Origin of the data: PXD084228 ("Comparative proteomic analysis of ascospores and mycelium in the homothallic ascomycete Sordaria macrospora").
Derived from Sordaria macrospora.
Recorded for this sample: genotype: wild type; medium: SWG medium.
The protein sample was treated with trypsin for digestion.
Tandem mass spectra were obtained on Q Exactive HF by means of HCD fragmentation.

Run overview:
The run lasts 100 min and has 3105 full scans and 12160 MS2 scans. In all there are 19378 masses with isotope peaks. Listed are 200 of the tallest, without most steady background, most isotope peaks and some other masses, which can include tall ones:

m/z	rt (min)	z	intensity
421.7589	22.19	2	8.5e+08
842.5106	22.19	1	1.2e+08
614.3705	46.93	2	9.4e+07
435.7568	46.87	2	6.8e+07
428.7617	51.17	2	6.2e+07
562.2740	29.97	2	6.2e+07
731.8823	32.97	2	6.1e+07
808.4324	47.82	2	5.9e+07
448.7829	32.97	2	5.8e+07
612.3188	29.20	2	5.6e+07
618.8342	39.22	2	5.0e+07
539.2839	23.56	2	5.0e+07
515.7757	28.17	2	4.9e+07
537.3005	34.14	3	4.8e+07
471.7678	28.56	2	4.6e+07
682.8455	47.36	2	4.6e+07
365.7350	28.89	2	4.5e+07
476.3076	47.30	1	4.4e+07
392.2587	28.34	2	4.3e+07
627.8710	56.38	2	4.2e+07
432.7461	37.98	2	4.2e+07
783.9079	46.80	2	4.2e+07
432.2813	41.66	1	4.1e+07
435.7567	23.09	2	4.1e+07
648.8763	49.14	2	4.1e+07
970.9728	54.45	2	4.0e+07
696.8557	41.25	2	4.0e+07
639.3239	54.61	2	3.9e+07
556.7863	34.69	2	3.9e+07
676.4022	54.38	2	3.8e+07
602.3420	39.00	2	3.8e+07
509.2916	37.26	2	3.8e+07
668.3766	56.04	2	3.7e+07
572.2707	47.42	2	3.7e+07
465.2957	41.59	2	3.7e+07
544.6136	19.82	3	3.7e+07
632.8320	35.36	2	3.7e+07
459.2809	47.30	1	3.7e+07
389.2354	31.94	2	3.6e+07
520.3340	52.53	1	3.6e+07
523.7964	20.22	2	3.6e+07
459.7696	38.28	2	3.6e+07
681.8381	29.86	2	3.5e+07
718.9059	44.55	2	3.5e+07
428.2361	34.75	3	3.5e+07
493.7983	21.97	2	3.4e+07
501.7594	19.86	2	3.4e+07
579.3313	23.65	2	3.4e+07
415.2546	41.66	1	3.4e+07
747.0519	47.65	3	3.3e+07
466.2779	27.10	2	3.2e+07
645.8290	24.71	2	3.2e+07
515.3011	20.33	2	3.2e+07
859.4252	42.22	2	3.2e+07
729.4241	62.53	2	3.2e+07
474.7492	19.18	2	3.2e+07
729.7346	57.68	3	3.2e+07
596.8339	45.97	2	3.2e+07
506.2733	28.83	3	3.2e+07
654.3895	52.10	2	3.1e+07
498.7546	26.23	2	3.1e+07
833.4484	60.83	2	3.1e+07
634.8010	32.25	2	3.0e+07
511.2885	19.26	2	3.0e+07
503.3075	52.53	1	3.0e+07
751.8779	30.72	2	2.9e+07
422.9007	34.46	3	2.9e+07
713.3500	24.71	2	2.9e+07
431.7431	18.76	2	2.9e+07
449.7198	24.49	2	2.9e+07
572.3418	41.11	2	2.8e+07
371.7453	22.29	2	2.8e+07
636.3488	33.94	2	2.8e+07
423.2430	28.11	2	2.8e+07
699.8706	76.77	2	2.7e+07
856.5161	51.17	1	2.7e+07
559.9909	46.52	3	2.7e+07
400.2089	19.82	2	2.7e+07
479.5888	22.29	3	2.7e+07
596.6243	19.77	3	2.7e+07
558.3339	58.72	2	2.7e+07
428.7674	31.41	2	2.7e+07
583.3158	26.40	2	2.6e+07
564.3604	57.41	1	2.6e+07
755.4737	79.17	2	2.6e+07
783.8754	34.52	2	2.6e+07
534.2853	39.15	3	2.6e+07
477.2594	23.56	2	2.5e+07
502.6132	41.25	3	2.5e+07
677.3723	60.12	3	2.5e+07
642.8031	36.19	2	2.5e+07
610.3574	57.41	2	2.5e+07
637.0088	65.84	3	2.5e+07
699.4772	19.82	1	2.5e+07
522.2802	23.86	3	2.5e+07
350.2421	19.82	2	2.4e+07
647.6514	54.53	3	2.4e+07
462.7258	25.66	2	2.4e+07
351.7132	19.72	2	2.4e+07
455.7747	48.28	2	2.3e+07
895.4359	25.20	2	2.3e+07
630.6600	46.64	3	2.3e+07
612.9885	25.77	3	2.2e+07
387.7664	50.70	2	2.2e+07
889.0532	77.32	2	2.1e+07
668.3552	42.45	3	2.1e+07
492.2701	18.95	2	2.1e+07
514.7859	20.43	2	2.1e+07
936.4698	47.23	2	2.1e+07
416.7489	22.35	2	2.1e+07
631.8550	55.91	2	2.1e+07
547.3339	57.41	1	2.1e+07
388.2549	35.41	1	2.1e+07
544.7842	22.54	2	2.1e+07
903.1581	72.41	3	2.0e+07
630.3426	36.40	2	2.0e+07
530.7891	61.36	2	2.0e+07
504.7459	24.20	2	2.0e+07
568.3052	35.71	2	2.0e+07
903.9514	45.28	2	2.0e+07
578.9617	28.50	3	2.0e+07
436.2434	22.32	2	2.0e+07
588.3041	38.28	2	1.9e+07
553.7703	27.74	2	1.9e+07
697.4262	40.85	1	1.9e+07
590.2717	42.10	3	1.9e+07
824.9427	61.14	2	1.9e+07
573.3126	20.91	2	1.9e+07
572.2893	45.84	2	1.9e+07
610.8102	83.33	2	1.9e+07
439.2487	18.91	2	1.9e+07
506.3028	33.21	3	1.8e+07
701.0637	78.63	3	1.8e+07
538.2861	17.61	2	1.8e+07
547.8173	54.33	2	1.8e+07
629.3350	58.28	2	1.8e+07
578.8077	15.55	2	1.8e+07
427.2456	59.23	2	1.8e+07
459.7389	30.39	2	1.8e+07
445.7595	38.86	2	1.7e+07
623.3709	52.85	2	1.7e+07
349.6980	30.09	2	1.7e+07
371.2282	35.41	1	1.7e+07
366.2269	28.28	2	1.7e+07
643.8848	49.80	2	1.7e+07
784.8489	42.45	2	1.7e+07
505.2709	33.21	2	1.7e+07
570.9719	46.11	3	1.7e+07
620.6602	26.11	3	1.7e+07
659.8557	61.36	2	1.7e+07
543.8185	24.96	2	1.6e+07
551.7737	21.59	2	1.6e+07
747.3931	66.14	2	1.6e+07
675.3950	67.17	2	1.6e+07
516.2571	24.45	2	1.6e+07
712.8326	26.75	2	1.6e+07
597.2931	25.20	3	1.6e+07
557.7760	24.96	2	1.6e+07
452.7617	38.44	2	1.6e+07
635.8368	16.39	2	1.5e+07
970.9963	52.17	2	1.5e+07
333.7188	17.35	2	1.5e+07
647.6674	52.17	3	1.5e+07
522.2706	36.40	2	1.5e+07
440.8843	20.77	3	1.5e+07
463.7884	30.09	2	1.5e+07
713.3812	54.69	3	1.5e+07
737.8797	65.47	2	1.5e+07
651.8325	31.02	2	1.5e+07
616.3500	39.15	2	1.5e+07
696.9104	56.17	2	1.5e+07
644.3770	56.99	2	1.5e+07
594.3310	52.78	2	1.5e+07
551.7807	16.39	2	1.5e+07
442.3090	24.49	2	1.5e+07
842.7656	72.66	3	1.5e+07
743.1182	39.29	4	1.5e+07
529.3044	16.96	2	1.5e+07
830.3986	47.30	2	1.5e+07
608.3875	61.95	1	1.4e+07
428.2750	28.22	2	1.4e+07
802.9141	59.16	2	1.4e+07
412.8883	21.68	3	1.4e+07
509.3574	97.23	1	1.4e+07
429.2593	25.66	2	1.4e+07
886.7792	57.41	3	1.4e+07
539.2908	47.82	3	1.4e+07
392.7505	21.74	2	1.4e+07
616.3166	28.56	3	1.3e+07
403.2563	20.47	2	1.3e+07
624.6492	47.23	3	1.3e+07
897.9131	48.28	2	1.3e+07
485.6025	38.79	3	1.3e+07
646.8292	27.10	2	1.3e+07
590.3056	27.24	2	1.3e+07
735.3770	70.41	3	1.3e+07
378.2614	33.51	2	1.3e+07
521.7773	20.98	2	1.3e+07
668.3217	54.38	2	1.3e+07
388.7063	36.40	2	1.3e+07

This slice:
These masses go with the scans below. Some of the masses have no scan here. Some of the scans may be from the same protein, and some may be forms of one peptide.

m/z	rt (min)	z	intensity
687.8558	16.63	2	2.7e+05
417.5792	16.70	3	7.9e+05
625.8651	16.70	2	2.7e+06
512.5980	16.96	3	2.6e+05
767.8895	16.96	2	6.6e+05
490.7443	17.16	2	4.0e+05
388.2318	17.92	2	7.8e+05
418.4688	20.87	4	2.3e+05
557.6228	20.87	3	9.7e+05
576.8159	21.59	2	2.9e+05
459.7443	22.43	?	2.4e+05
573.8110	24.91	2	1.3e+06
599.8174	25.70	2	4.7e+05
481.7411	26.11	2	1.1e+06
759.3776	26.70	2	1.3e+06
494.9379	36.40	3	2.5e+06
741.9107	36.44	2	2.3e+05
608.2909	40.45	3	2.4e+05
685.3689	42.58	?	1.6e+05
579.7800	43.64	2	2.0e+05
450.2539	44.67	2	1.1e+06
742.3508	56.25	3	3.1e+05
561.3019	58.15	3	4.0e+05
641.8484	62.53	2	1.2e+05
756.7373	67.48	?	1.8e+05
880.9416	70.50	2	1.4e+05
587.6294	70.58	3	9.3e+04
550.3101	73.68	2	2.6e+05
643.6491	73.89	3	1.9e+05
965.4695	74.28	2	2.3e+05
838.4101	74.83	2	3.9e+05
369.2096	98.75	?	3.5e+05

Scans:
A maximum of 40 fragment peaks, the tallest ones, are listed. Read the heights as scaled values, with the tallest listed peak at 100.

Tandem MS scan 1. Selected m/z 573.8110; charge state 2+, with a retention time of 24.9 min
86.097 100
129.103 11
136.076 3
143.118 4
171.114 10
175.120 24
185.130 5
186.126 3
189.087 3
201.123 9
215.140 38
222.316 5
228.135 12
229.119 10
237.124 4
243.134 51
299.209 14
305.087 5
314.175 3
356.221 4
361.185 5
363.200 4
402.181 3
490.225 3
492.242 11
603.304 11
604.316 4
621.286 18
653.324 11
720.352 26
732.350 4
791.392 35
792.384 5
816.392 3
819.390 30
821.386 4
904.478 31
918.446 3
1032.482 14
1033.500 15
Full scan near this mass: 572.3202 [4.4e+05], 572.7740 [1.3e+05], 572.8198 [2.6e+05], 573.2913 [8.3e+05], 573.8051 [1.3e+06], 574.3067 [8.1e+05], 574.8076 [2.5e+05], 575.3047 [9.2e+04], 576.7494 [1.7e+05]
Assignment: IEIAVEESTR
Est. probability: 0.90
From: Fumarylacetoacetase-like C-terminal domain-containing protein (SMACR_02997, A0A8S8ZZJ4)
Peak annotations: 175.12 -> y1 | 363.20 -> y3 | 492.24 -> y4 | 621.29 -> y5 | 720.35 -> y6 | 791.39 -> y7 | 904.48 -> y8 | 243.13 -> b2 | 356.22 -> b3 | 215.14 -> a2 | 185.13 -> internal-IA | 189.09 -> internal-ST | 201.12 -> internal-VE-CO | 229.12 -> internal-VE | 314.18 -> internal-EIA | 86.10 -> immonium L/I
Likely interfering peptide: LGGVSELEADR (2+), giving 171.11 -> b2 | 228.14 -> b3 | 361.19 -> y3 | 490.23 -> y4 | 732.35 -> y6 | 819.39 -> y7

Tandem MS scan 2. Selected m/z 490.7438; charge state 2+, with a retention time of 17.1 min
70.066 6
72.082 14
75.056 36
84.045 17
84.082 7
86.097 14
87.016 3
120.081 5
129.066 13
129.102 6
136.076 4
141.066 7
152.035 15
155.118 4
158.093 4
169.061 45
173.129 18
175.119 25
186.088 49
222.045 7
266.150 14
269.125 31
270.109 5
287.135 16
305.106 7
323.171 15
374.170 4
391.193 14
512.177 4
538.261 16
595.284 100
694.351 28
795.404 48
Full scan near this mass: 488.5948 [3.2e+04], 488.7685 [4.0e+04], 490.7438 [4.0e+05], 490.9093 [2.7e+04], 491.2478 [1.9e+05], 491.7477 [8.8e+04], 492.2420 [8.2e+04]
Assignment: GQTVGFSER
Est. probability: 0.99
From: Mitochondrial 2-oxoglutarate/malate carrier protein (SMACR_12602, A0A8S8ZQB5)
Peak annotations: 175.12 -> y1 | 391.19 -> y3 | 538.26 -> y4 | 595.28 -> y5 | 694.35 -> y6 | 795.40 -> y7 | 186.09 -> b2 | 287.14 -> b3 | 374.17 -> y3-NH3 | 169.06 -> b2-NH3 | 269.13 -> b3-H2O | 270.11 -> b3-NH3 | 158.09 -> a2 | 72.08 -> immonium V | 84.05 -> immonium E-H2O | 120.08 -> immonium F

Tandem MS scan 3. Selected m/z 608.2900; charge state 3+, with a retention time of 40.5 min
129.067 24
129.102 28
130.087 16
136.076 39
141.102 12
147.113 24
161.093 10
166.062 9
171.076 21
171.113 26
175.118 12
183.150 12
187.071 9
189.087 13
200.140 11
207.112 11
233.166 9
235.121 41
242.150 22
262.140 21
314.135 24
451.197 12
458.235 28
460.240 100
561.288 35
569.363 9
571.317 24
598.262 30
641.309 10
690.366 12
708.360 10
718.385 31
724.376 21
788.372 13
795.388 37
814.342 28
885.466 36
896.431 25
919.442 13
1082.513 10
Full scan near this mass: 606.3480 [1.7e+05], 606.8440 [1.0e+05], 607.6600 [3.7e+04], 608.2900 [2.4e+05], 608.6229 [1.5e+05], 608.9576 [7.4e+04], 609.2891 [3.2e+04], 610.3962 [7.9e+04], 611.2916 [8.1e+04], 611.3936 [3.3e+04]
Assignment: TDPHSEFLTSFTPTDK
Est. probability: 0.99
From: FAD synthase (SMACR_04888, A0A8S8ZGE1)
Peak annotations: 147.11 -> y1 | 262.14 -> y2 | 460.24 -> y4 | 561.29 -> y5 | 708.36 -> y6 | 795.39 -> y7 | 896.43 -> y8 | 314.14 -> b3 | 451.20 -> b4 | 814.34 -> b7 | 129.10 -> y1-H2O | 130.09 -> y1-NH3 | 189.09 -> a2 | 598.26 -> internal-PHSEF

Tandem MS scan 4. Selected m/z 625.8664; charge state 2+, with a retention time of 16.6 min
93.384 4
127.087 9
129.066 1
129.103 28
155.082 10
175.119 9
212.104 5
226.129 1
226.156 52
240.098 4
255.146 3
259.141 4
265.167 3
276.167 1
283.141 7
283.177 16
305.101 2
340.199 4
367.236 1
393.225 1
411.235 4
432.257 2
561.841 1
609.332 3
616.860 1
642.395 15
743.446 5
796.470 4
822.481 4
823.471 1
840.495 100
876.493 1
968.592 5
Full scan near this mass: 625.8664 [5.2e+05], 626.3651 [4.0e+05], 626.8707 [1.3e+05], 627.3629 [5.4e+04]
Assignment: AGGPKPTPLGVTR
Est. probability: 0.99
From: Mitochondrial 2-oxoglutarate/malate carrier protein (SMACR_12602, A0A8S8ZQB5)
Peak annotations: 175.12 -> y1 | 276.17 -> y2 | 432.26 -> y4 | 642.40 -> y6 | 743.45 -> y7 | 840.50 -> y8 | 968.59 -> y9 | 561.84 -> y11++ | 129.07 -> b2 | 283.14 -> b4 | 411.24 -> b5 | 609.33 -> b7 | 876.49 -> b10 | 259.14 -> y2-NH3 | 822.48 -> y8-H2O | 823.47 -> y8-NH3 | 393.23 -> b5-H2O | 255.15 -> a4 | 616.86 -> p-H2O++ | 127.09 -> internal-GP-CO | 155.08 -> internal-GP | 212.10 -> internal-GGP | 226.16 -> internal-PK | 283.18 -> internal-GPK | 340.20 -> internal-GGPK | 367.24 -> internal-PLGV

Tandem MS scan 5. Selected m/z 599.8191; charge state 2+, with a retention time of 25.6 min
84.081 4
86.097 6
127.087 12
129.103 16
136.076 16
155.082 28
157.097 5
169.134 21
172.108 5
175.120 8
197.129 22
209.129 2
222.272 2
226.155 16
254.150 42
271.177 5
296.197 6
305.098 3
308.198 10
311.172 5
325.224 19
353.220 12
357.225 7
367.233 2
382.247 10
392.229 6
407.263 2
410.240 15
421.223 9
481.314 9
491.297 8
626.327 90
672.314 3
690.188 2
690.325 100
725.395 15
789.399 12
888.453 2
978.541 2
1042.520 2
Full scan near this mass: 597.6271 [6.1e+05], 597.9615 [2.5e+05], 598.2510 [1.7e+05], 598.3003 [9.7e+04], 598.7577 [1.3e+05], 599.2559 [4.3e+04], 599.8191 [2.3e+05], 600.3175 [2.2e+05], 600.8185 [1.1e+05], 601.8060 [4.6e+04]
Assignment: GVGPVVPGDVM(ox)R
Est. probability: 0.99
From: Fumarylacetoacetase-like C-terminal domain-containing protein (SMACR_02997, A0A8S8ZZJ4)
Peak annotations: 175.12 -> y1 | 421.22 -> y3 | 690.33 -> y6 | 789.40 -> y7 | 888.45 -> y8 | 157.10 -> b2 | 311.17 -> b4 | 410.24 -> b5 | 357.23 -> y3-CH4SO | 626.33 -> y6-CH4SO | 672.31 -> y6-H2O | 725.40 -> y7-CH4SO | 978.54 -> y10-CH4SO | 392.23 -> b5-H2O | 491.30 -> b6-H2O | 129.10 -> a2 | 382.25 -> a5 | 254.15 -> internal-VGP | 296.20 -> internal-PVV | 353.22 -> internal-VGPV

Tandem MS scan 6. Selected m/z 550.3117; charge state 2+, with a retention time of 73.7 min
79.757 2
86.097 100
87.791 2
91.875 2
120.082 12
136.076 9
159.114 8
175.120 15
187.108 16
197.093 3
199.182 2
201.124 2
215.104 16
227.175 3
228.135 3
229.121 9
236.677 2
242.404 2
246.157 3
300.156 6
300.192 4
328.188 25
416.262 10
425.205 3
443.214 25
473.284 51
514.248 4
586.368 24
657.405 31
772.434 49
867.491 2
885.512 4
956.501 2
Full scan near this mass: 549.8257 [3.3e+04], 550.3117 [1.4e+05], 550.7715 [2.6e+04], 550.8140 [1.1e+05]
Assignment: (fo)-SVIDALGGIAR
Est. probability: 0.85
From: Mitochondrial 2-oxoglutarate/malate carrier protein (SMACR_12602, A0A8S8ZQB5)
Peak annotations: 175.12 -> y1 | 246.16 -> y2 | 416.26 -> y4 | 473.28 -> y5 | 586.37 -> y6 | 657.41 -> y7 | 772.43 -> y8 | 885.51 -> y9 | 215.10 -> b2 | 328.19 -> b3 | 443.21 -> b4 | 514.25 -> b5 | 197.09 -> b2-H2O | 425.21 -> b4-H2O | 187.11 -> a2 | 300.19 -> a3 | 201.12 -> internal-ID-CO | 228.14 -> internal-LGG | 229.12 -> internal-ID | 300.16 -> internal-IDA | 86.10 -> immonium L/I

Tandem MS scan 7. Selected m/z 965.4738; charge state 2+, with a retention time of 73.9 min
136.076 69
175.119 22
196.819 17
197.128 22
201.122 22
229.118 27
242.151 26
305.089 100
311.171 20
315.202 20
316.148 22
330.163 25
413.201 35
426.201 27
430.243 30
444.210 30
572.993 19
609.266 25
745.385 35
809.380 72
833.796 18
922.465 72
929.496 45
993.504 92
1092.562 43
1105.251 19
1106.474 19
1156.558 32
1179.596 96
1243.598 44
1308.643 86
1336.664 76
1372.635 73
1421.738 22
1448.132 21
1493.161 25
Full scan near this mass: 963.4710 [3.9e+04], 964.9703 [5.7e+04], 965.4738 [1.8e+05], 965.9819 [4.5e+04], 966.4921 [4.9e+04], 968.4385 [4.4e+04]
Assignment: GALDSIESYALSIDM(ox)TAR picked at isotope +1
Est. probability: 0.99
From: Fumarylacetoacetase-like C-terminal domain-containing protein (SMACR_02997, A0A8S8ZZJ4)
Peak annotations: 175.12 -> y1 | 609.27 -> y5 | 809.38 -> y7 | 922.47 -> y8 | 993.50 -> y9 | 1156.56 -> y10 | 1243.60 -> y11 | 1372.64 -> y12 | 242.15 -> b3 | 444.21 -> b5 | 430.24 -> y4-CH4SO | 745.39 -> y7-CH4SO | 1092.56 -> y10-CH4SO | 1179.60 -> y11-CH4SO | 1308.64 -> y12-CH4SO | 426.20 -> b5-H2O | 201.12 -> internal-SI | 229.12 -> internal-LD | 316.15 -> internal-LDS | 330.16 -> internal-SIE | 136.08 -> immonium Y

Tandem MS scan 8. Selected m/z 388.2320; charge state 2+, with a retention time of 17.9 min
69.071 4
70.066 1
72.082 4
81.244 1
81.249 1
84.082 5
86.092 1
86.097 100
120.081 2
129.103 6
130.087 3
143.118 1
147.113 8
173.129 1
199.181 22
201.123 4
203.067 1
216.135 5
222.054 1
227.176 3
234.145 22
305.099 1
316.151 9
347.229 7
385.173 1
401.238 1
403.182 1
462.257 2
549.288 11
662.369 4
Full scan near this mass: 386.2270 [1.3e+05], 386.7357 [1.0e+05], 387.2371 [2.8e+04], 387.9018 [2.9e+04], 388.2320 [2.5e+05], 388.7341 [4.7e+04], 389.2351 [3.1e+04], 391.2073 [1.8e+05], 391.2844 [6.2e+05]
Assignment: ILSDISK
Est. probability: 0.99
From: Fumarylacetoacetase-like C-terminal domain-containing protein (SMACR_02997, A0A8S8ZZJ4)
Peak annotations: 147.11 -> y1 | 234.15 -> y2 | 347.23 -> y3 | 462.26 -> y4 | 549.29 -> y5 | 662.37 -> y6 | 227.18 -> b2 | 129.10 -> y1-H2O | 130.09 -> y1-NH3 | 216.14 -> y2-H2O | 199.18 -> a2 | 173.13 -> internal-LS-CO | 201.12 -> internal-LS | 203.07 -> internal-SD | 316.15 -> internal-LSD | 403.18 -> internal-SDIS | 84.08 -> immonium K-NH3 | 86.10 -> immonium L/I

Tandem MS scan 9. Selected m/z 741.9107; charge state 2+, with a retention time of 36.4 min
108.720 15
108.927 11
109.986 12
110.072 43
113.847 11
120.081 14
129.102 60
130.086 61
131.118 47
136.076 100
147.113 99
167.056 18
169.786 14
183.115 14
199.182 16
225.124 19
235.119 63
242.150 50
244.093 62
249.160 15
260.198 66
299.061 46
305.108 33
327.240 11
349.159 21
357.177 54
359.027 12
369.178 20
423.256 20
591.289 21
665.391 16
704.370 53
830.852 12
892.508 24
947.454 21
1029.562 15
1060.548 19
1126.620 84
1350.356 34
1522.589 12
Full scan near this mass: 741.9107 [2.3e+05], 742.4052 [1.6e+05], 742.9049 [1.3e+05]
Assignment: IQDPHNIELYLK
Est. probability: 0.90
From: Fumarylacetoacetase-like C-terminal domain-containing protein (SMACR_02997, A0A8S8ZZJ4)
Peak annotations: 147.11 -> y1 | 260.20 -> y2 | 423.26 -> y3 | 665.39 -> y5 | 892.51 -> y7 | 1029.56 -> y8 | 1126.62 -> y9 | 242.15 -> b2 | 357.18 -> b3 | 591.29 -> b5 | 947.45 -> b8 | 1060.55 -> b9 | 129.10 -> y1-H2O | 130.09 -> y1-NH3 | 225.12 -> b2-NH3 | 235.12 -> internal-PH | 244.09 -> internal-QD | 349.16 -> internal-PHN | 704.37 -> internal-PHNIEL | 110.07 -> immonium H | 136.08 -> immonium Y

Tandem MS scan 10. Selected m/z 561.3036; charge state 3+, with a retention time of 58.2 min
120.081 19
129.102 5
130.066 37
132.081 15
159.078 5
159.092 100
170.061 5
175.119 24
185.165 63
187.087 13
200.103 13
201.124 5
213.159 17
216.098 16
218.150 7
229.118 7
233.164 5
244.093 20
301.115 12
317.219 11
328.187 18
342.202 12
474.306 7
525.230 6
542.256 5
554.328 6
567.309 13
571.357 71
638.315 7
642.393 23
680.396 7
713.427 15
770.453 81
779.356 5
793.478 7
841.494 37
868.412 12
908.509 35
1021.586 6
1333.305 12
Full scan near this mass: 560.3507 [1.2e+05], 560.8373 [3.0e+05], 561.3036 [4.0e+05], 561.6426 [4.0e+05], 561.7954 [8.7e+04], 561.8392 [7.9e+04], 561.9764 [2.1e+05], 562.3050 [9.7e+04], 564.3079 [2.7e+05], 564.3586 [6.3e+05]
Assignment: NEGVAALWAGAAPTVVR
Est. probability: 0.90
From: Mitochondrial 2-oxoglutarate/malate carrier protein (SMACR_12602, A0A8S8ZQB5)
Peak annotations: 175.12 -> y1 | 474.31 -> y4 | 571.36 -> y5 | 642.39 -> y6 | 713.43 -> y7 | 770.45 -> y8 | 841.49 -> y9 | 244.09 -> b2 | 301.12 -> b3 | 542.26 -> b6 | 554.33 -> y5-NH3 | 525.23 -> b6-NH3 | 638.32 -> b7-NH3 | 216.10 -> a2 | 200.10 -> internal-AGA | 201.12 -> internal-TV | 159.09 -> immonium W
Likely interfering peptide: VLDLISYVAK (2+), giving 213.16 -> b2 | 218.15 -> y2 | 317.22 -> y3 | 328.19 -> b3 | 680.40 -> y6 | 793.48 -> y7 | 908.51 -> y8

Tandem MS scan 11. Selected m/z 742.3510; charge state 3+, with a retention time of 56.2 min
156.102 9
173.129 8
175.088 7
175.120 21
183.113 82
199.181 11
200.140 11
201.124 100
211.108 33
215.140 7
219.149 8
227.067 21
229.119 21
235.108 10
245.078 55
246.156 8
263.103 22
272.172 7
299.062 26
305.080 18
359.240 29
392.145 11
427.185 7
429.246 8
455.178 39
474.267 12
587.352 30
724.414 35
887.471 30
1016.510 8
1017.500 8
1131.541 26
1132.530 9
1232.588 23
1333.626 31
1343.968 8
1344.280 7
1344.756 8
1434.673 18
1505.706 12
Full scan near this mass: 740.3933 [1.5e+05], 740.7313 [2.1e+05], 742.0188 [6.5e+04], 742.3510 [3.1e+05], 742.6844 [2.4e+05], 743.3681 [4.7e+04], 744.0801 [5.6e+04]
Assignment: EVEDFVATTTDEYHLDLAR picked at isotope +1
Est. probability: 0.99
From: FAD synthase (SMACR_04888, A0A8S8ZGE1)
Peak annotations: 175.12 -> y1 | 246.16 -> y2 | 359.24 -> y3 | 474.27 -> y4 | 587.35 -> y5 | 724.41 -> y6 | 887.47 -> y7 | 1016.51 -> y8 | 1131.54 -> y9 | 1232.59 -> y10 | 1333.63 -> y11 | 1434.67 -> y12 | 1505.71 -> y13 | 229.12 -> b2 | 211.11 -> b2-H2O | 455.18 -> b4-H2O | 201.12 -> a2 | 227.07 -> internal-ED-H2O | 235.11 -> internal-DF-CO | 245.08 -> internal-ED | 263.10 -> internal-DF | 392.15 -> internal-EDF

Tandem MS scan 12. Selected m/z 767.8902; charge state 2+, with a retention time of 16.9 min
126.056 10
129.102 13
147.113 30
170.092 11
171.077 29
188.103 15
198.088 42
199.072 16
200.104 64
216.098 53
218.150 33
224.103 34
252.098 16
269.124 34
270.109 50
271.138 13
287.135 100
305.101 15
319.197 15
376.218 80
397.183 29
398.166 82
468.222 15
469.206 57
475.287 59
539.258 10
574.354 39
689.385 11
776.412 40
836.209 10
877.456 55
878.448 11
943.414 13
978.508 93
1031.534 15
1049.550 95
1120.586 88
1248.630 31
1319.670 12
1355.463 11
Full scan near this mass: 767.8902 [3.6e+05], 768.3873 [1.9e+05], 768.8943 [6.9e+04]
Assignment: QSAQAATTSDVVGTAK
Est. probability: 0.99
From: Mitochondrial 2-oxoglutarate/malate carrier protein (SMACR_12602, A0A8S8ZQB5)
Peak annotations: 147.11 -> y1 | 218.15 -> y2 | 319.20 -> y3 | 376.22 -> y4 | 475.29 -> y5 | 574.35 -> y6 | 689.39 -> y7 | 776.41 -> y8 | 877.46 -> y9 | 978.51 -> y10 | 1049.55 -> y11 | 1120.59 -> y12 | 1248.63 -> y13 | 1319.67 -> y14 | 216.10 -> b2 | 287.14 -> b3 | 129.10 -> y1-H2O | 1031.53 -> y11-H2O | 198.09 -> b2-H2O | 199.07 -> b2-NH3 | 269.12 -> b3-H2O | 270.11 -> b3-NH3 | 397.18 -> b4-H2O | 398.17 -> b4-NH3 | 468.22 -> b5-H2O | 469.21 -> b5-NH3 | 539.26 -> b6-H2O | 943.41 -> b10-H2O | 188.10 -> a2 | 200.10 -> internal-AQ | 271.14 -> internal-AQA

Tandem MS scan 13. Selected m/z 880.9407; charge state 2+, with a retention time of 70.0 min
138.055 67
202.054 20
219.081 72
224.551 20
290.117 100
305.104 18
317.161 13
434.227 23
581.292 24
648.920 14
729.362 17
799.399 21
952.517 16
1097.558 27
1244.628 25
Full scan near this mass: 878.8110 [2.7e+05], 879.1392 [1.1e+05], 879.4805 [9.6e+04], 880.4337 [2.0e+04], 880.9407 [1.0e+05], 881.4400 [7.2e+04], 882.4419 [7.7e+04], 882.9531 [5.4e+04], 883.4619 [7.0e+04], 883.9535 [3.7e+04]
Assignment: AM(ox)ALNFGQLAFFSEAK
Est. probability: 0.90
From: Mitochondrial 2-oxoglutarate/malate carrier protein (SMACR_12602, A0A8S8ZQB5)
Peak annotations: 434.23 -> y4 | 581.29 -> y5 | 799.40 -> y7 | 1097.56 -> y10 | 1244.63 -> y11 | 219.08 -> b2 | 290.12 -> b3

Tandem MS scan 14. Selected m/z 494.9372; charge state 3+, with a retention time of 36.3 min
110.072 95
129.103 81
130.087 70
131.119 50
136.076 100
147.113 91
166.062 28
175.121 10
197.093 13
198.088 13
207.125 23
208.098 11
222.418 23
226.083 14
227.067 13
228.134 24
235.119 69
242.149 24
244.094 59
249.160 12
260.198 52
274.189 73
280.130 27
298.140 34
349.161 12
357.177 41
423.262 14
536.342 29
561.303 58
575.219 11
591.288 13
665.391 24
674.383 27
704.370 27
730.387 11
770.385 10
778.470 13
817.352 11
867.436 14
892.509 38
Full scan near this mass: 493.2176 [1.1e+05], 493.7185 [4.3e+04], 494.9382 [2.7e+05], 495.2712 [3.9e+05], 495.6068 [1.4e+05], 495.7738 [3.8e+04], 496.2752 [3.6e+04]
The same neutral mass as scan 9, in a different charge state and at about the same time. The peaks in common include that scan's b2, b3, b5, y1, y2, y3, y5 and y7.
Assignment: IQDPHNIELYLK
Est. probability: 0.99
From: Fumarylacetoacetase-like C-terminal domain-containing protein (SMACR_02997, A0A8S8ZZJ4)
Peak annotations: 147.11 -> y1 | 260.20 -> y2 | 423.26 -> y3 | 536.34 -> y4 | 665.39 -> y5 | 778.47 -> y6 | 892.51 -> y7 | 242.15 -> b2 | 357.18 -> b3 | 591.29 -> b5 | 129.10 -> y1-H2O | 130.09 -> y1-NH3 | 207.13 -> internal-PH-CO | 228.13 -> internal-NI | 235.12 -> internal-PH | 244.09 -> internal-QD | 349.16 -> internal-PHN | 704.37 -> internal-PHNIEL | 110.07 -> immonium H | 136.08 -> immonium Y

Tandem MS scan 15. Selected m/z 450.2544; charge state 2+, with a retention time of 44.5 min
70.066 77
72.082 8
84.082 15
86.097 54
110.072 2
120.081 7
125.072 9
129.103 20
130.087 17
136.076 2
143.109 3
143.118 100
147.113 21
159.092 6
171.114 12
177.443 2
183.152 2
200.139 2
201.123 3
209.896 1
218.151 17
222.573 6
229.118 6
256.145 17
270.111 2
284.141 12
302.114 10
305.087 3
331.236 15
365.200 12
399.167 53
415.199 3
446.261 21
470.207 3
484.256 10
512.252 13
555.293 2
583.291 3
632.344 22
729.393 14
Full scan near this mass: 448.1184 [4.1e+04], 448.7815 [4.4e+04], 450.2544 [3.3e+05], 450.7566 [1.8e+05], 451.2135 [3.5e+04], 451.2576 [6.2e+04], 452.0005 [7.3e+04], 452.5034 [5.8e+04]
Assignment: GLPWDIAK
Est. probability: 0.99
From: Fumarylacetoacetase-like C-terminal domain-containing protein (SMACR_02997, A0A8S8ZZJ4)
Peak annotations: 147.11 -> y1 | 218.15 -> y2 | 331.24 -> y3 | 446.26 -> y4 | 632.34 -> y5 | 729.39 -> y6 | 365.20 -> y6++ | 171.11 -> b2 | 129.10 -> y1-H2O | 130.09 -> y1-NH3 | 200.14 -> y2-H2O | 201.12 -> y2-NH3 | 143.12 -> a2 | 229.12 -> internal-DI | 256.15 -> internal-PW-CO | 284.14 -> internal-PW | 302.11 -> internal-WD | 399.17 -> internal-PWD | 415.20 -> internal-WDI | 512.25 -> internal-LPWD | 583.29 -> internal-PWDIA | 70.07 -> immonium P | 84.08 -> immonium K-NH3 | 86.10 -> immonium L/I | 159.09 -> immonium W

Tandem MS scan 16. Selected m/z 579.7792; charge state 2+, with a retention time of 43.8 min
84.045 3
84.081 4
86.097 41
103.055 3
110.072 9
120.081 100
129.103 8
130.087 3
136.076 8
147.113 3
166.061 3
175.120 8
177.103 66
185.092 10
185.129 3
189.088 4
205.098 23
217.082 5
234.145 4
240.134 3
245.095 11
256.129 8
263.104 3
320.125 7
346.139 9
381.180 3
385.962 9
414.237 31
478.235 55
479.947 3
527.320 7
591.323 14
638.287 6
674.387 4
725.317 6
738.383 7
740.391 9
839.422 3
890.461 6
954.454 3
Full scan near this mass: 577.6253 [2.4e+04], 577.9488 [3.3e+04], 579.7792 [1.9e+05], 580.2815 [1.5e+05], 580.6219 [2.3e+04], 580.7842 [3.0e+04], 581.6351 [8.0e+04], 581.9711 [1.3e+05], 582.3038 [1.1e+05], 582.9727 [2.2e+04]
Assignment: GFDTFLPM(ox)SK
Est. probability: 0.99
From: Fumarylacetoacetase-like C-terminal domain-containing protein (SMACR_02997, A0A8S8ZZJ4)
Peak annotations: 147.11 -> y1 | 234.15 -> y2 | 381.18 -> y3 | 478.24 -> y4 | 591.32 -> y5 | 738.38 -> y6 | 839.42 -> y7 | 954.45 -> y8 | 205.10 -> b2 | 320.13 -> b3 | 129.10 -> y1-H2O | 130.09 -> y1-NH3 | 414.24 -> y4-CH4SO | 527.32 -> y5-CH4SO | 674.39 -> y6-CH4SO | 890.46 -> y8-CH4SO | 177.10 -> a2 | 189.09 -> internal-DT-CO | 217.08 -> internal-DT | 245.10 -> internal-PM(ox) | 263.10 -> internal-FD | 84.08 -> immonium K-NH3 | 86.10 -> immonium L/I | 120.08 -> immonium F

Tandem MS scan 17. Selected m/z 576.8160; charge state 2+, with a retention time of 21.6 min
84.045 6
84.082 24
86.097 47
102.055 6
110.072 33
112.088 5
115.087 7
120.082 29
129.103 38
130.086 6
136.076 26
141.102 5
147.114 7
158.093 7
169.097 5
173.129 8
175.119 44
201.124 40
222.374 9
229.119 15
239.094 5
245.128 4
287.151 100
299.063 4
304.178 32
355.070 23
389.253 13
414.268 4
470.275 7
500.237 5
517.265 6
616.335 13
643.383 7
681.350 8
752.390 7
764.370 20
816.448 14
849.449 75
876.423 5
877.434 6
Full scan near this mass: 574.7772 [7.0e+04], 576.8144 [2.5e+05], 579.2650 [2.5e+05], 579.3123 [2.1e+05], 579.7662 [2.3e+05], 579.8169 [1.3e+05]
Assignment: FRPAYELTR
Est. probability: 0.98
From: FAD synthase (SMACR_04888, A0A8S8ZGE1)
Peak annotations: 175.12 -> y1 | 389.25 -> y3 | 681.35 -> y5 | 752.39 -> y6 | 849.45 -> y7 | 304.18 -> b2 | 764.37 -> b6 | 158.09 -> y1-NH3 | 287.15 -> b2-NH3 | 141.10 -> internal-PA-CO | 169.10 -> internal-PA | 84.05 -> immonium E-H2O | 86.10 -> immonium L/I | 102.06 -> immonium E | 112.09 -> immonium R-NH3 | 120.08 -> immonium F | 136.08 -> immonium Y

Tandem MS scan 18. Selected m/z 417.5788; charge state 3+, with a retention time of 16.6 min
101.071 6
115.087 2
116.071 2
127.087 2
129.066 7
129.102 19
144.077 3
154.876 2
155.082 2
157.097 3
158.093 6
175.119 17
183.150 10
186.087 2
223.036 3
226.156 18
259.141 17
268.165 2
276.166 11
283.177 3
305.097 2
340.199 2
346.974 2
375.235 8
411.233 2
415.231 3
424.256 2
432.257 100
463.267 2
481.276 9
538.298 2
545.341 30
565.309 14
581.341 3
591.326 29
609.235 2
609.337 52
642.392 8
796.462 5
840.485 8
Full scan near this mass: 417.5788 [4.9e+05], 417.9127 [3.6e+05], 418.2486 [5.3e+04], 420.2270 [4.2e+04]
The same neutral mass as scan 4, at another charge and at about the same time. Shared peaks include scan 4's b2, b5, b7, y1, y2, y4, y6 and y8.
Assignment: AGGPKPTPLGVTR
Est. probability: 0.99
From: Mitochondrial 2-oxoglutarate/malate carrier protein (SMACR_12602, A0A8S8ZQB5)
Peak annotations: 175.12 -> y1 | 276.17 -> y2 | 375.24 -> y3 | 432.26 -> y4 | 545.34 -> y5 | 642.39 -> y6 | 840.49 -> y8 | 129.07 -> b2 | 186.09 -> b3 | 411.23 -> b5 | 609.34 -> b7 | 259.14 -> y2-NH3 | 415.23 -> y4-NH3 | 581.34 -> y12-H2O++ | 591.33 -> b7-H2O | 101.07 -> a2 | 158.09 -> a3 | 127.09 -> internal-GP-CO | 129.10 -> internal-GV-CO | 155.08 -> internal-GP | 157.10 -> internal-GV | 226.16 -> internal-PK | 268.17 -> internal-PLG | 283.18 -> internal-GPK | 340.20 -> internal-GGPK | 424.26 -> internal-PKPT

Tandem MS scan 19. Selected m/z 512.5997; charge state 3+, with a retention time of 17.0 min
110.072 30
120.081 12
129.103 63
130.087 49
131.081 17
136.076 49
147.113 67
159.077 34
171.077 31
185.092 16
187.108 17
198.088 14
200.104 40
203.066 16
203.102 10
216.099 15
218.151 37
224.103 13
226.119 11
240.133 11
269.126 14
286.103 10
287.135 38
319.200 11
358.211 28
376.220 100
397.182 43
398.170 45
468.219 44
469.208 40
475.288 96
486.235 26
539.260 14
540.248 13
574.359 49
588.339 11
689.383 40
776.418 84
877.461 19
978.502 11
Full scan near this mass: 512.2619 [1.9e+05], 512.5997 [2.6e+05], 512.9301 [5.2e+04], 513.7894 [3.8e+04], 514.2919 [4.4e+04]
Assignment: QSAQAATTSDVVGTAK picked at isotope +1
Est. probability: 0.99
From: Mitochondrial 2-oxoglutarate/malate carrier protein (SMACR_12602, A0A8S8ZQB5)
Peak annotations: 147.11 -> y1 | 218.15 -> y2 | 319.20 -> y3 | 376.22 -> y4 | 475.29 -> y5 | 574.36 -> y6 | 689.38 -> y7 | 776.42 -> y8 | 877.46 -> y9 | 978.50 -> y10 | 216.10 -> b2 | 287.14 -> b3 | 486.24 -> b5 | 129.10 -> y1-H2O | 130.09 -> y1-NH3 | 358.21 -> y4-H2O | 198.09 -> b2-H2O | 269.13 -> b3-H2O | 397.18 -> b4-H2O | 398.17 -> b4-NH3 | 468.22 -> b5-H2O | 469.21 -> b5-NH3 | 539.26 -> b6-H2O | 540.25 -> b6-NH3 | 131.08 -> internal-SA-CO | 159.08 -> internal-SA | 185.09 -> internal-TT-H2O | 200.10 -> internal-AQ | 203.07 -> internal-SD | 203.10 -> internal-TT

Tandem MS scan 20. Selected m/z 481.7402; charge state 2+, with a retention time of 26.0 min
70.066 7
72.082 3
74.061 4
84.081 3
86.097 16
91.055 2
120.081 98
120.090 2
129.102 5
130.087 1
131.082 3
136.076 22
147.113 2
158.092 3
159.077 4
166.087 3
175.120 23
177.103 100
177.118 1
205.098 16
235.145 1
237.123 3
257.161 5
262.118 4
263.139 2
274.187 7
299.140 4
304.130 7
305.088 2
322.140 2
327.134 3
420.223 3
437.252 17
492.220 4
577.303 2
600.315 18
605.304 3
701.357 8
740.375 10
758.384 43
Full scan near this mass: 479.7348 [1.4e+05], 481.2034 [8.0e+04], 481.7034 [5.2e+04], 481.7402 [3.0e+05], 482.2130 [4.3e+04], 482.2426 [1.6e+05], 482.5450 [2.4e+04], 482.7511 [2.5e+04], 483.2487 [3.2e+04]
Assignment: GFGTYYVR
Est. probability: 0.99
From: Mitochondrial 2-oxoglutarate/malate carrier protein (SMACR_12602, A0A8S8ZQB5)
Peak annotations: 175.12 -> y1 | 274.19 -> y2 | 437.25 -> y3 | 600.32 -> y4 | 701.36 -> y5 | 758.38 -> y6 | 205.10 -> b2 | 262.12 -> b3 | 158.09 -> y1-NH3 | 257.16 -> y2-NH3 | 420.22 -> y3-NH3 | 740.38 -> y6-H2O | 177.10 -> a2 | 131.08 -> internal-GT-CO | 159.08 -> internal-GT | 235.15 -> internal-YV-CO | 263.14 -> internal-YV | 299.14 -> internal-YY-CO | 304.13 -> internal-GTY-H2O | 322.14 -> internal-GTY | 327.13 -> internal-YY | 72.08 -> immonium V | 74.06 -> immonium T | 120.08 -> immonium F | 136.08 -> immonium Y

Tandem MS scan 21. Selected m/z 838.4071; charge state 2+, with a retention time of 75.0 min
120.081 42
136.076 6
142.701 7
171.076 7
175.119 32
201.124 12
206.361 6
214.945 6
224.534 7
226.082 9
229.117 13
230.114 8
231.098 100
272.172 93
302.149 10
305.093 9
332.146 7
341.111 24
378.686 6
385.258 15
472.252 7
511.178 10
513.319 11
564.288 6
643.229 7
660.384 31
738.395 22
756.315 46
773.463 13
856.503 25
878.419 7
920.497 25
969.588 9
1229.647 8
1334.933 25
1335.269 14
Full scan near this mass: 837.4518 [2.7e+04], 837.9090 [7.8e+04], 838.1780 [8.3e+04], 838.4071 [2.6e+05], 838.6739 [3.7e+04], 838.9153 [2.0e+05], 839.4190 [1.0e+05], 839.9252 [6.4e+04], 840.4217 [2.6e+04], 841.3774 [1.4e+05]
Assignment: (pyro)-QNDSTNLM(ox)LFQIPR
Est. probability: 0.99
From: Fumarylacetoacetase-like C-terminal domain-containing protein (SMACR_02997, A0A8S8ZZJ4)
Peak annotations: 175.12 -> y1 | 272.17 -> y2 | 385.26 -> y3 | 513.32 -> y4 | 660.38 -> y5 | 773.46 -> y6 | 920.50 -> y7 | 226.08 -> b2 | 341.11 -> b3 | 643.23 -> b6 | 756.32 -> b7 | 856.50 -> y7-CH4SO | 969.59 -> y8-CH4SO | 511.18 -> b5-H2O | 120.08 -> immonium F

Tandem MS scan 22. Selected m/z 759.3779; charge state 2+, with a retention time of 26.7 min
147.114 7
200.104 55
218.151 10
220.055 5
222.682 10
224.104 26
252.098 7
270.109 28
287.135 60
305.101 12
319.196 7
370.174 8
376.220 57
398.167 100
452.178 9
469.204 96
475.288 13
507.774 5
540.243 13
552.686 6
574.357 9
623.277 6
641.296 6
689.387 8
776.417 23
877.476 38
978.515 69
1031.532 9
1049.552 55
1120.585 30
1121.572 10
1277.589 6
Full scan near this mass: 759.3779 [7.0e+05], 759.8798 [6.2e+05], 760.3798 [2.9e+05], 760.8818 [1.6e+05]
Compared with scan 12, this peptide measures about 17.02 Da lighter. Recurring here: that scan's y5, y6, y7, y8, y9, y10, y11 and y12. Moved by the same mass: that scan's b3 to 270.11.
Assignment: (pyro)-QSAQAATTSDVVGTAK
Est. probability: 0.99
From: Mitochondrial 2-oxoglutarate/malate carrier protein (SMACR_12602, A0A8S8ZQB5)
Peak annotations: 147.11 -> y1 | 218.15 -> y2 | 319.20 -> y3 | 376.22 -> y4 | 475.29 -> y5 | 574.36 -> y6 | 689.39 -> y7 | 776.42 -> y8 | 877.48 -> y9 | 978.52 -> y10 | 1049.55 -> y11 | 1120.59 -> y12 | 270.11 -> b3 | 398.17 -> b4 | 469.20 -> b5 | 540.24 -> b6 | 641.30 -> b7 | 1031.53 -> y11-H2O | 252.10 -> b3-H2O | 452.18 -> b5-NH3 | 623.28 -> b7-H2O | 370.17 -> a4 | 200.10 -> internal-AQ | 287.14 -> internal-SAQ

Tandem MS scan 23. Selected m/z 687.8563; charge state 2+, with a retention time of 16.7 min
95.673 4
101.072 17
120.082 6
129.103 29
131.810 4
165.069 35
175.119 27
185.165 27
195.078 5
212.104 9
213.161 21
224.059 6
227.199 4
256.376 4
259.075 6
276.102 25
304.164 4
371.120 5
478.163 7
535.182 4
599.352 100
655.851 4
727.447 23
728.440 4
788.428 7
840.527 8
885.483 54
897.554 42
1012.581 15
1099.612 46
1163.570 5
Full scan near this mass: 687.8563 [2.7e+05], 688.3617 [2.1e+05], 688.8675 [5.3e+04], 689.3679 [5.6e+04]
Assignment: M(ox)QSDGLKPVVER
Est. probability: 0.99
From: Mitochondrial 2-oxoglutarate/malate carrier protein (SMACR_12602, A0A8S8ZQB5)
Peak annotations: 175.12 -> y1 | 304.16 -> y2 | 599.35 -> y5 | 727.45 -> y6 | 840.53 -> y7 | 897.55 -> y8 | 1012.58 -> y9 | 1099.61 -> y10 | 276.10 -> b2 | 478.16 -> b4 | 535.18 -> b5 | 212.10 -> b2-CH4SO | 259.08 -> b2-NH3 | 101.07 -> immonium Q

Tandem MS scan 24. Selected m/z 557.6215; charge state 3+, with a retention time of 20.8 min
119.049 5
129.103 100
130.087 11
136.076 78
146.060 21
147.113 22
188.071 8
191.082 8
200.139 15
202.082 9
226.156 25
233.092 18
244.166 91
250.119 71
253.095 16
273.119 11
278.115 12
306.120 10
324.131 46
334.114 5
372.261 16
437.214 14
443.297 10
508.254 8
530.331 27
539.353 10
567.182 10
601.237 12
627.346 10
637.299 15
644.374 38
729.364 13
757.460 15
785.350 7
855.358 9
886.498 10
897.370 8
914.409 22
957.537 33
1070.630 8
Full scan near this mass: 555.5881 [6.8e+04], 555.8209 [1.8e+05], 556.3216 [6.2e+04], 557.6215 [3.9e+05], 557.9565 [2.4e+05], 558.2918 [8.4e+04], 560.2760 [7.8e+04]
Assignment: NYADHIAELNSAKPK
Est. probability: 0.99
From: Fumarylacetoacetase-like C-terminal domain-containing protein (SMACR_02997, A0A8S8ZZJ4)
Peak annotations: 147.11 -> y1 | 244.17 -> y2 | 372.26 -> y3 | 443.30 -> y4 | 530.33 -> y5 | 644.37 -> y6 | 757.46 -> y7 | 886.50 -> y8 | 957.54 -> y9 | 1070.63 -> y10 | 278.12 -> b2 | 601.24 -> b5 | 785.35 -> b7 | 914.41 -> b8 | 129.10 -> y1-H2O | 130.09 -> y1-NH3 | 226.16 -> y2-H2O | 627.35 -> y6-NH3 | 897.37 -> b8-NH3 | 250.12 -> a2 | 200.14 -> internal-AK | 202.08 -> internal-NS | 253.10 -> internal-DH | 273.12 -> internal-NSA | 324.13 -> internal-ADH | 437.21 -> internal-ADHI | 136.08 -> immonium Y

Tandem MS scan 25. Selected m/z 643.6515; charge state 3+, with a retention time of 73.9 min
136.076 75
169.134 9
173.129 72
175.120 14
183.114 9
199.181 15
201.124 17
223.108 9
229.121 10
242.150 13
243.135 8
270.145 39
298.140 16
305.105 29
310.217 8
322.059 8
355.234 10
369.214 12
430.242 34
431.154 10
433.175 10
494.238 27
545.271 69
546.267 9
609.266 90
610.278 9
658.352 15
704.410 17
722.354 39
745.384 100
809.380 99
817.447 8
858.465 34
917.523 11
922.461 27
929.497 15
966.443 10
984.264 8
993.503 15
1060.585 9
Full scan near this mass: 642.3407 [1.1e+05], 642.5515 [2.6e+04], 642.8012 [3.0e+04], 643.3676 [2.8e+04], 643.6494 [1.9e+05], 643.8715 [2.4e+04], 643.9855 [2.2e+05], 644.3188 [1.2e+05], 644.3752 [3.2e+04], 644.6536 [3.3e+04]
Assignment: GALDSIESYALSIDM(ox)TAR
Est. probability: 0.90
From: Fumarylacetoacetase-like C-terminal domain-containing protein (SMACR_02997, A0A8S8ZZJ4)
Peak annotations: 175.12 -> y1 | 494.24 -> y4 | 609.27 -> y5 | 722.35 -> y6 | 809.38 -> y7 | 922.46 -> y8 | 993.50 -> y9 | 242.15 -> b3 | 430.24 -> y4-CH4SO | 545.27 -> y5-CH4SO | 658.35 -> y6-CH4SO | 745.38 -> y7-CH4SO | 858.47 -> y8-CH4SO | 136.08 -> immonium Y

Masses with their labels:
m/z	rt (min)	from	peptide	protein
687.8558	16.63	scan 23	M(ox)QSDGLKPVVER	Mitochondrial 2-oxoglutarate/malate carrier protein (A0A8S8ZQB5)
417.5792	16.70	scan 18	AGGPKPTPLGVTR	Mitochondrial 2-oxoglutarate/malate carrier protein (A0A8S8ZQB5)
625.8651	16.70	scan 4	AGGPKPTPLGVTR	Mitochondrial 2-oxoglutarate/malate carrier protein (A0A8S8ZQB5)
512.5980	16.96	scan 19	QSAQAATTSDVVGTAK picked at isotope +1	Mitochondrial 2-oxoglutarate/malate carrier protein (A0A8S8ZQB5)
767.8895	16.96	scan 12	QSAQAATTSDVVGTAK	Mitochondrial 2-oxoglutarate/malate carrier protein (A0A8S8ZQB5)
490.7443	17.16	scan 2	GQTVGFSER	Mitochondrial 2-oxoglutarate/malate carrier protein (A0A8S8ZQB5)
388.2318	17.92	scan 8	ILSDISK	Fumarylacetoacetase-like C-terminal domain-containing protein (A0A8S8ZZJ4)
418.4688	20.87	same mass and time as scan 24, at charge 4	NYADHIAELNSAKPK	Fumarylacetoacetase-like C-terminal domain-containing protein (A0A8S8ZZJ4)
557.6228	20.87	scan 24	NYADHIAELNSAKPK	Fumarylacetoacetase-like C-terminal domain-containing protein (A0A8S8ZZJ4)
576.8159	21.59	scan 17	FRPAYELTR	FAD synthase (A0A8S8ZGE1)
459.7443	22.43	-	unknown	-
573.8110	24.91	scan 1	IEIAVEESTR	Fumarylacetoacetase-like C-terminal domain-containing protein (A0A8S8ZZJ4)
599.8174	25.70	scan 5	GVGPVVPGDVM(ox)R	Fumarylacetoacetase-like C-terminal domain-containing protein (A0A8S8ZZJ4)
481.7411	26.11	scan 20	GFGTYYVR	Mitochondrial 2-oxoglutarate/malate carrier protein (A0A8S8ZQB5)
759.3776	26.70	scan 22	(pyro)-QSAQAATTSDVVGTAK	Mitochondrial 2-oxoglutarate/malate carrier protein (A0A8S8ZQB5)
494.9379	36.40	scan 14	IQDPHNIELYLK	Fumarylacetoacetase-like C-terminal domain-containing protein (A0A8S8ZZJ4)
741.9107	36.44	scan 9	IQDPHNIELYLK	Fumarylacetoacetase-like C-terminal domain-containing protein (A0A8S8ZZJ4)
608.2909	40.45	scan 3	TDPHSEFLTSFTPTDK	FAD synthase (A0A8S8ZGE1)
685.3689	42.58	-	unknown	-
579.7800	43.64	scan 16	GFDTFLPM(ox)SK	Fumarylacetoacetase-like C-terminal domain-containing protein (A0A8S8ZZJ4)
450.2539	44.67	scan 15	GLPWDIAK	Fumarylacetoacetase-like C-terminal domain-containing protein (A0A8S8ZZJ4)
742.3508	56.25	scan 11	EVEDFVATTTDEYHLDLAR picked at isotope +1	FAD synthase (A0A8S8ZGE1)
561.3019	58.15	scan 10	NEGVAALWAGAAPTVVR	Mitochondrial 2-oxoglutarate/malate carrier protein (A0A8S8ZQB5)
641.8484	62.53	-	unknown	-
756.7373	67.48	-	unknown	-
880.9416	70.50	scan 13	AM(ox)ALNFGQLAFFSEAK	Mitochondrial 2-oxoglutarate/malate carrier protein (A0A8S8ZQB5)
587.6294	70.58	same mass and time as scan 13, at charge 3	AM(ox)ALNFGQLAFFSEAK	Mitochondrial 2-oxoglutarate/malate carrier protein (A0A8S8ZQB5)
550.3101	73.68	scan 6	(fo)-SVIDALGGIAR	Mitochondrial 2-oxoglutarate/malate carrier protein (A0A8S8ZQB5)
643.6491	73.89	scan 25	GALDSIESYALSIDM(ox)TAR	Fumarylacetoacetase-like C-terminal domain-containing protein (A0A8S8ZZJ4)
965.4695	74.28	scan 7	GALDSIESYALSIDM(ox)TAR picked at isotope +1	Fumarylacetoacetase-like C-terminal domain-containing protein (A0A8S8ZZJ4)
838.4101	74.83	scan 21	(pyro)-QNDSTNLM(ox)LFQIPR	Fumarylacetoacetase-like C-terminal domain-containing protein (A0A8S8ZZJ4)
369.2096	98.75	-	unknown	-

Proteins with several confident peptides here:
- Scans 1, 5, 7, 8, 9, 14, 15, 16, 21, 24 and 25: 9 peptides of Fumarylacetoacetase-like C-terminal domain-containing protein (SMACR_02997, A0A8S8ZZJ4). These scans cover residues 27-41, 93-110, 120-137, 144-155, 162-182, 199-210 and 225-234 of its 241 residues.
- Scans 2, 4, 6, 10, 12, 13, 18, 19, 20, 22 and 23: 8 peptides of Mitochondrial 2-oxoglutarate/malate carrier protein (SMACR_12602, A0A8S8ZQB5). These scans cover residues 6-21, 78-90, 138-146, 171-182, 187-230 and 305-312 of its 332 residues.
- Scans 3, 11 and 17: 3 peptides of FAD synthase (SMACR_04888, A0A8S8ZGE1). These scans cover residues 161-179, 208-223 and 285-293 of its 303 residues.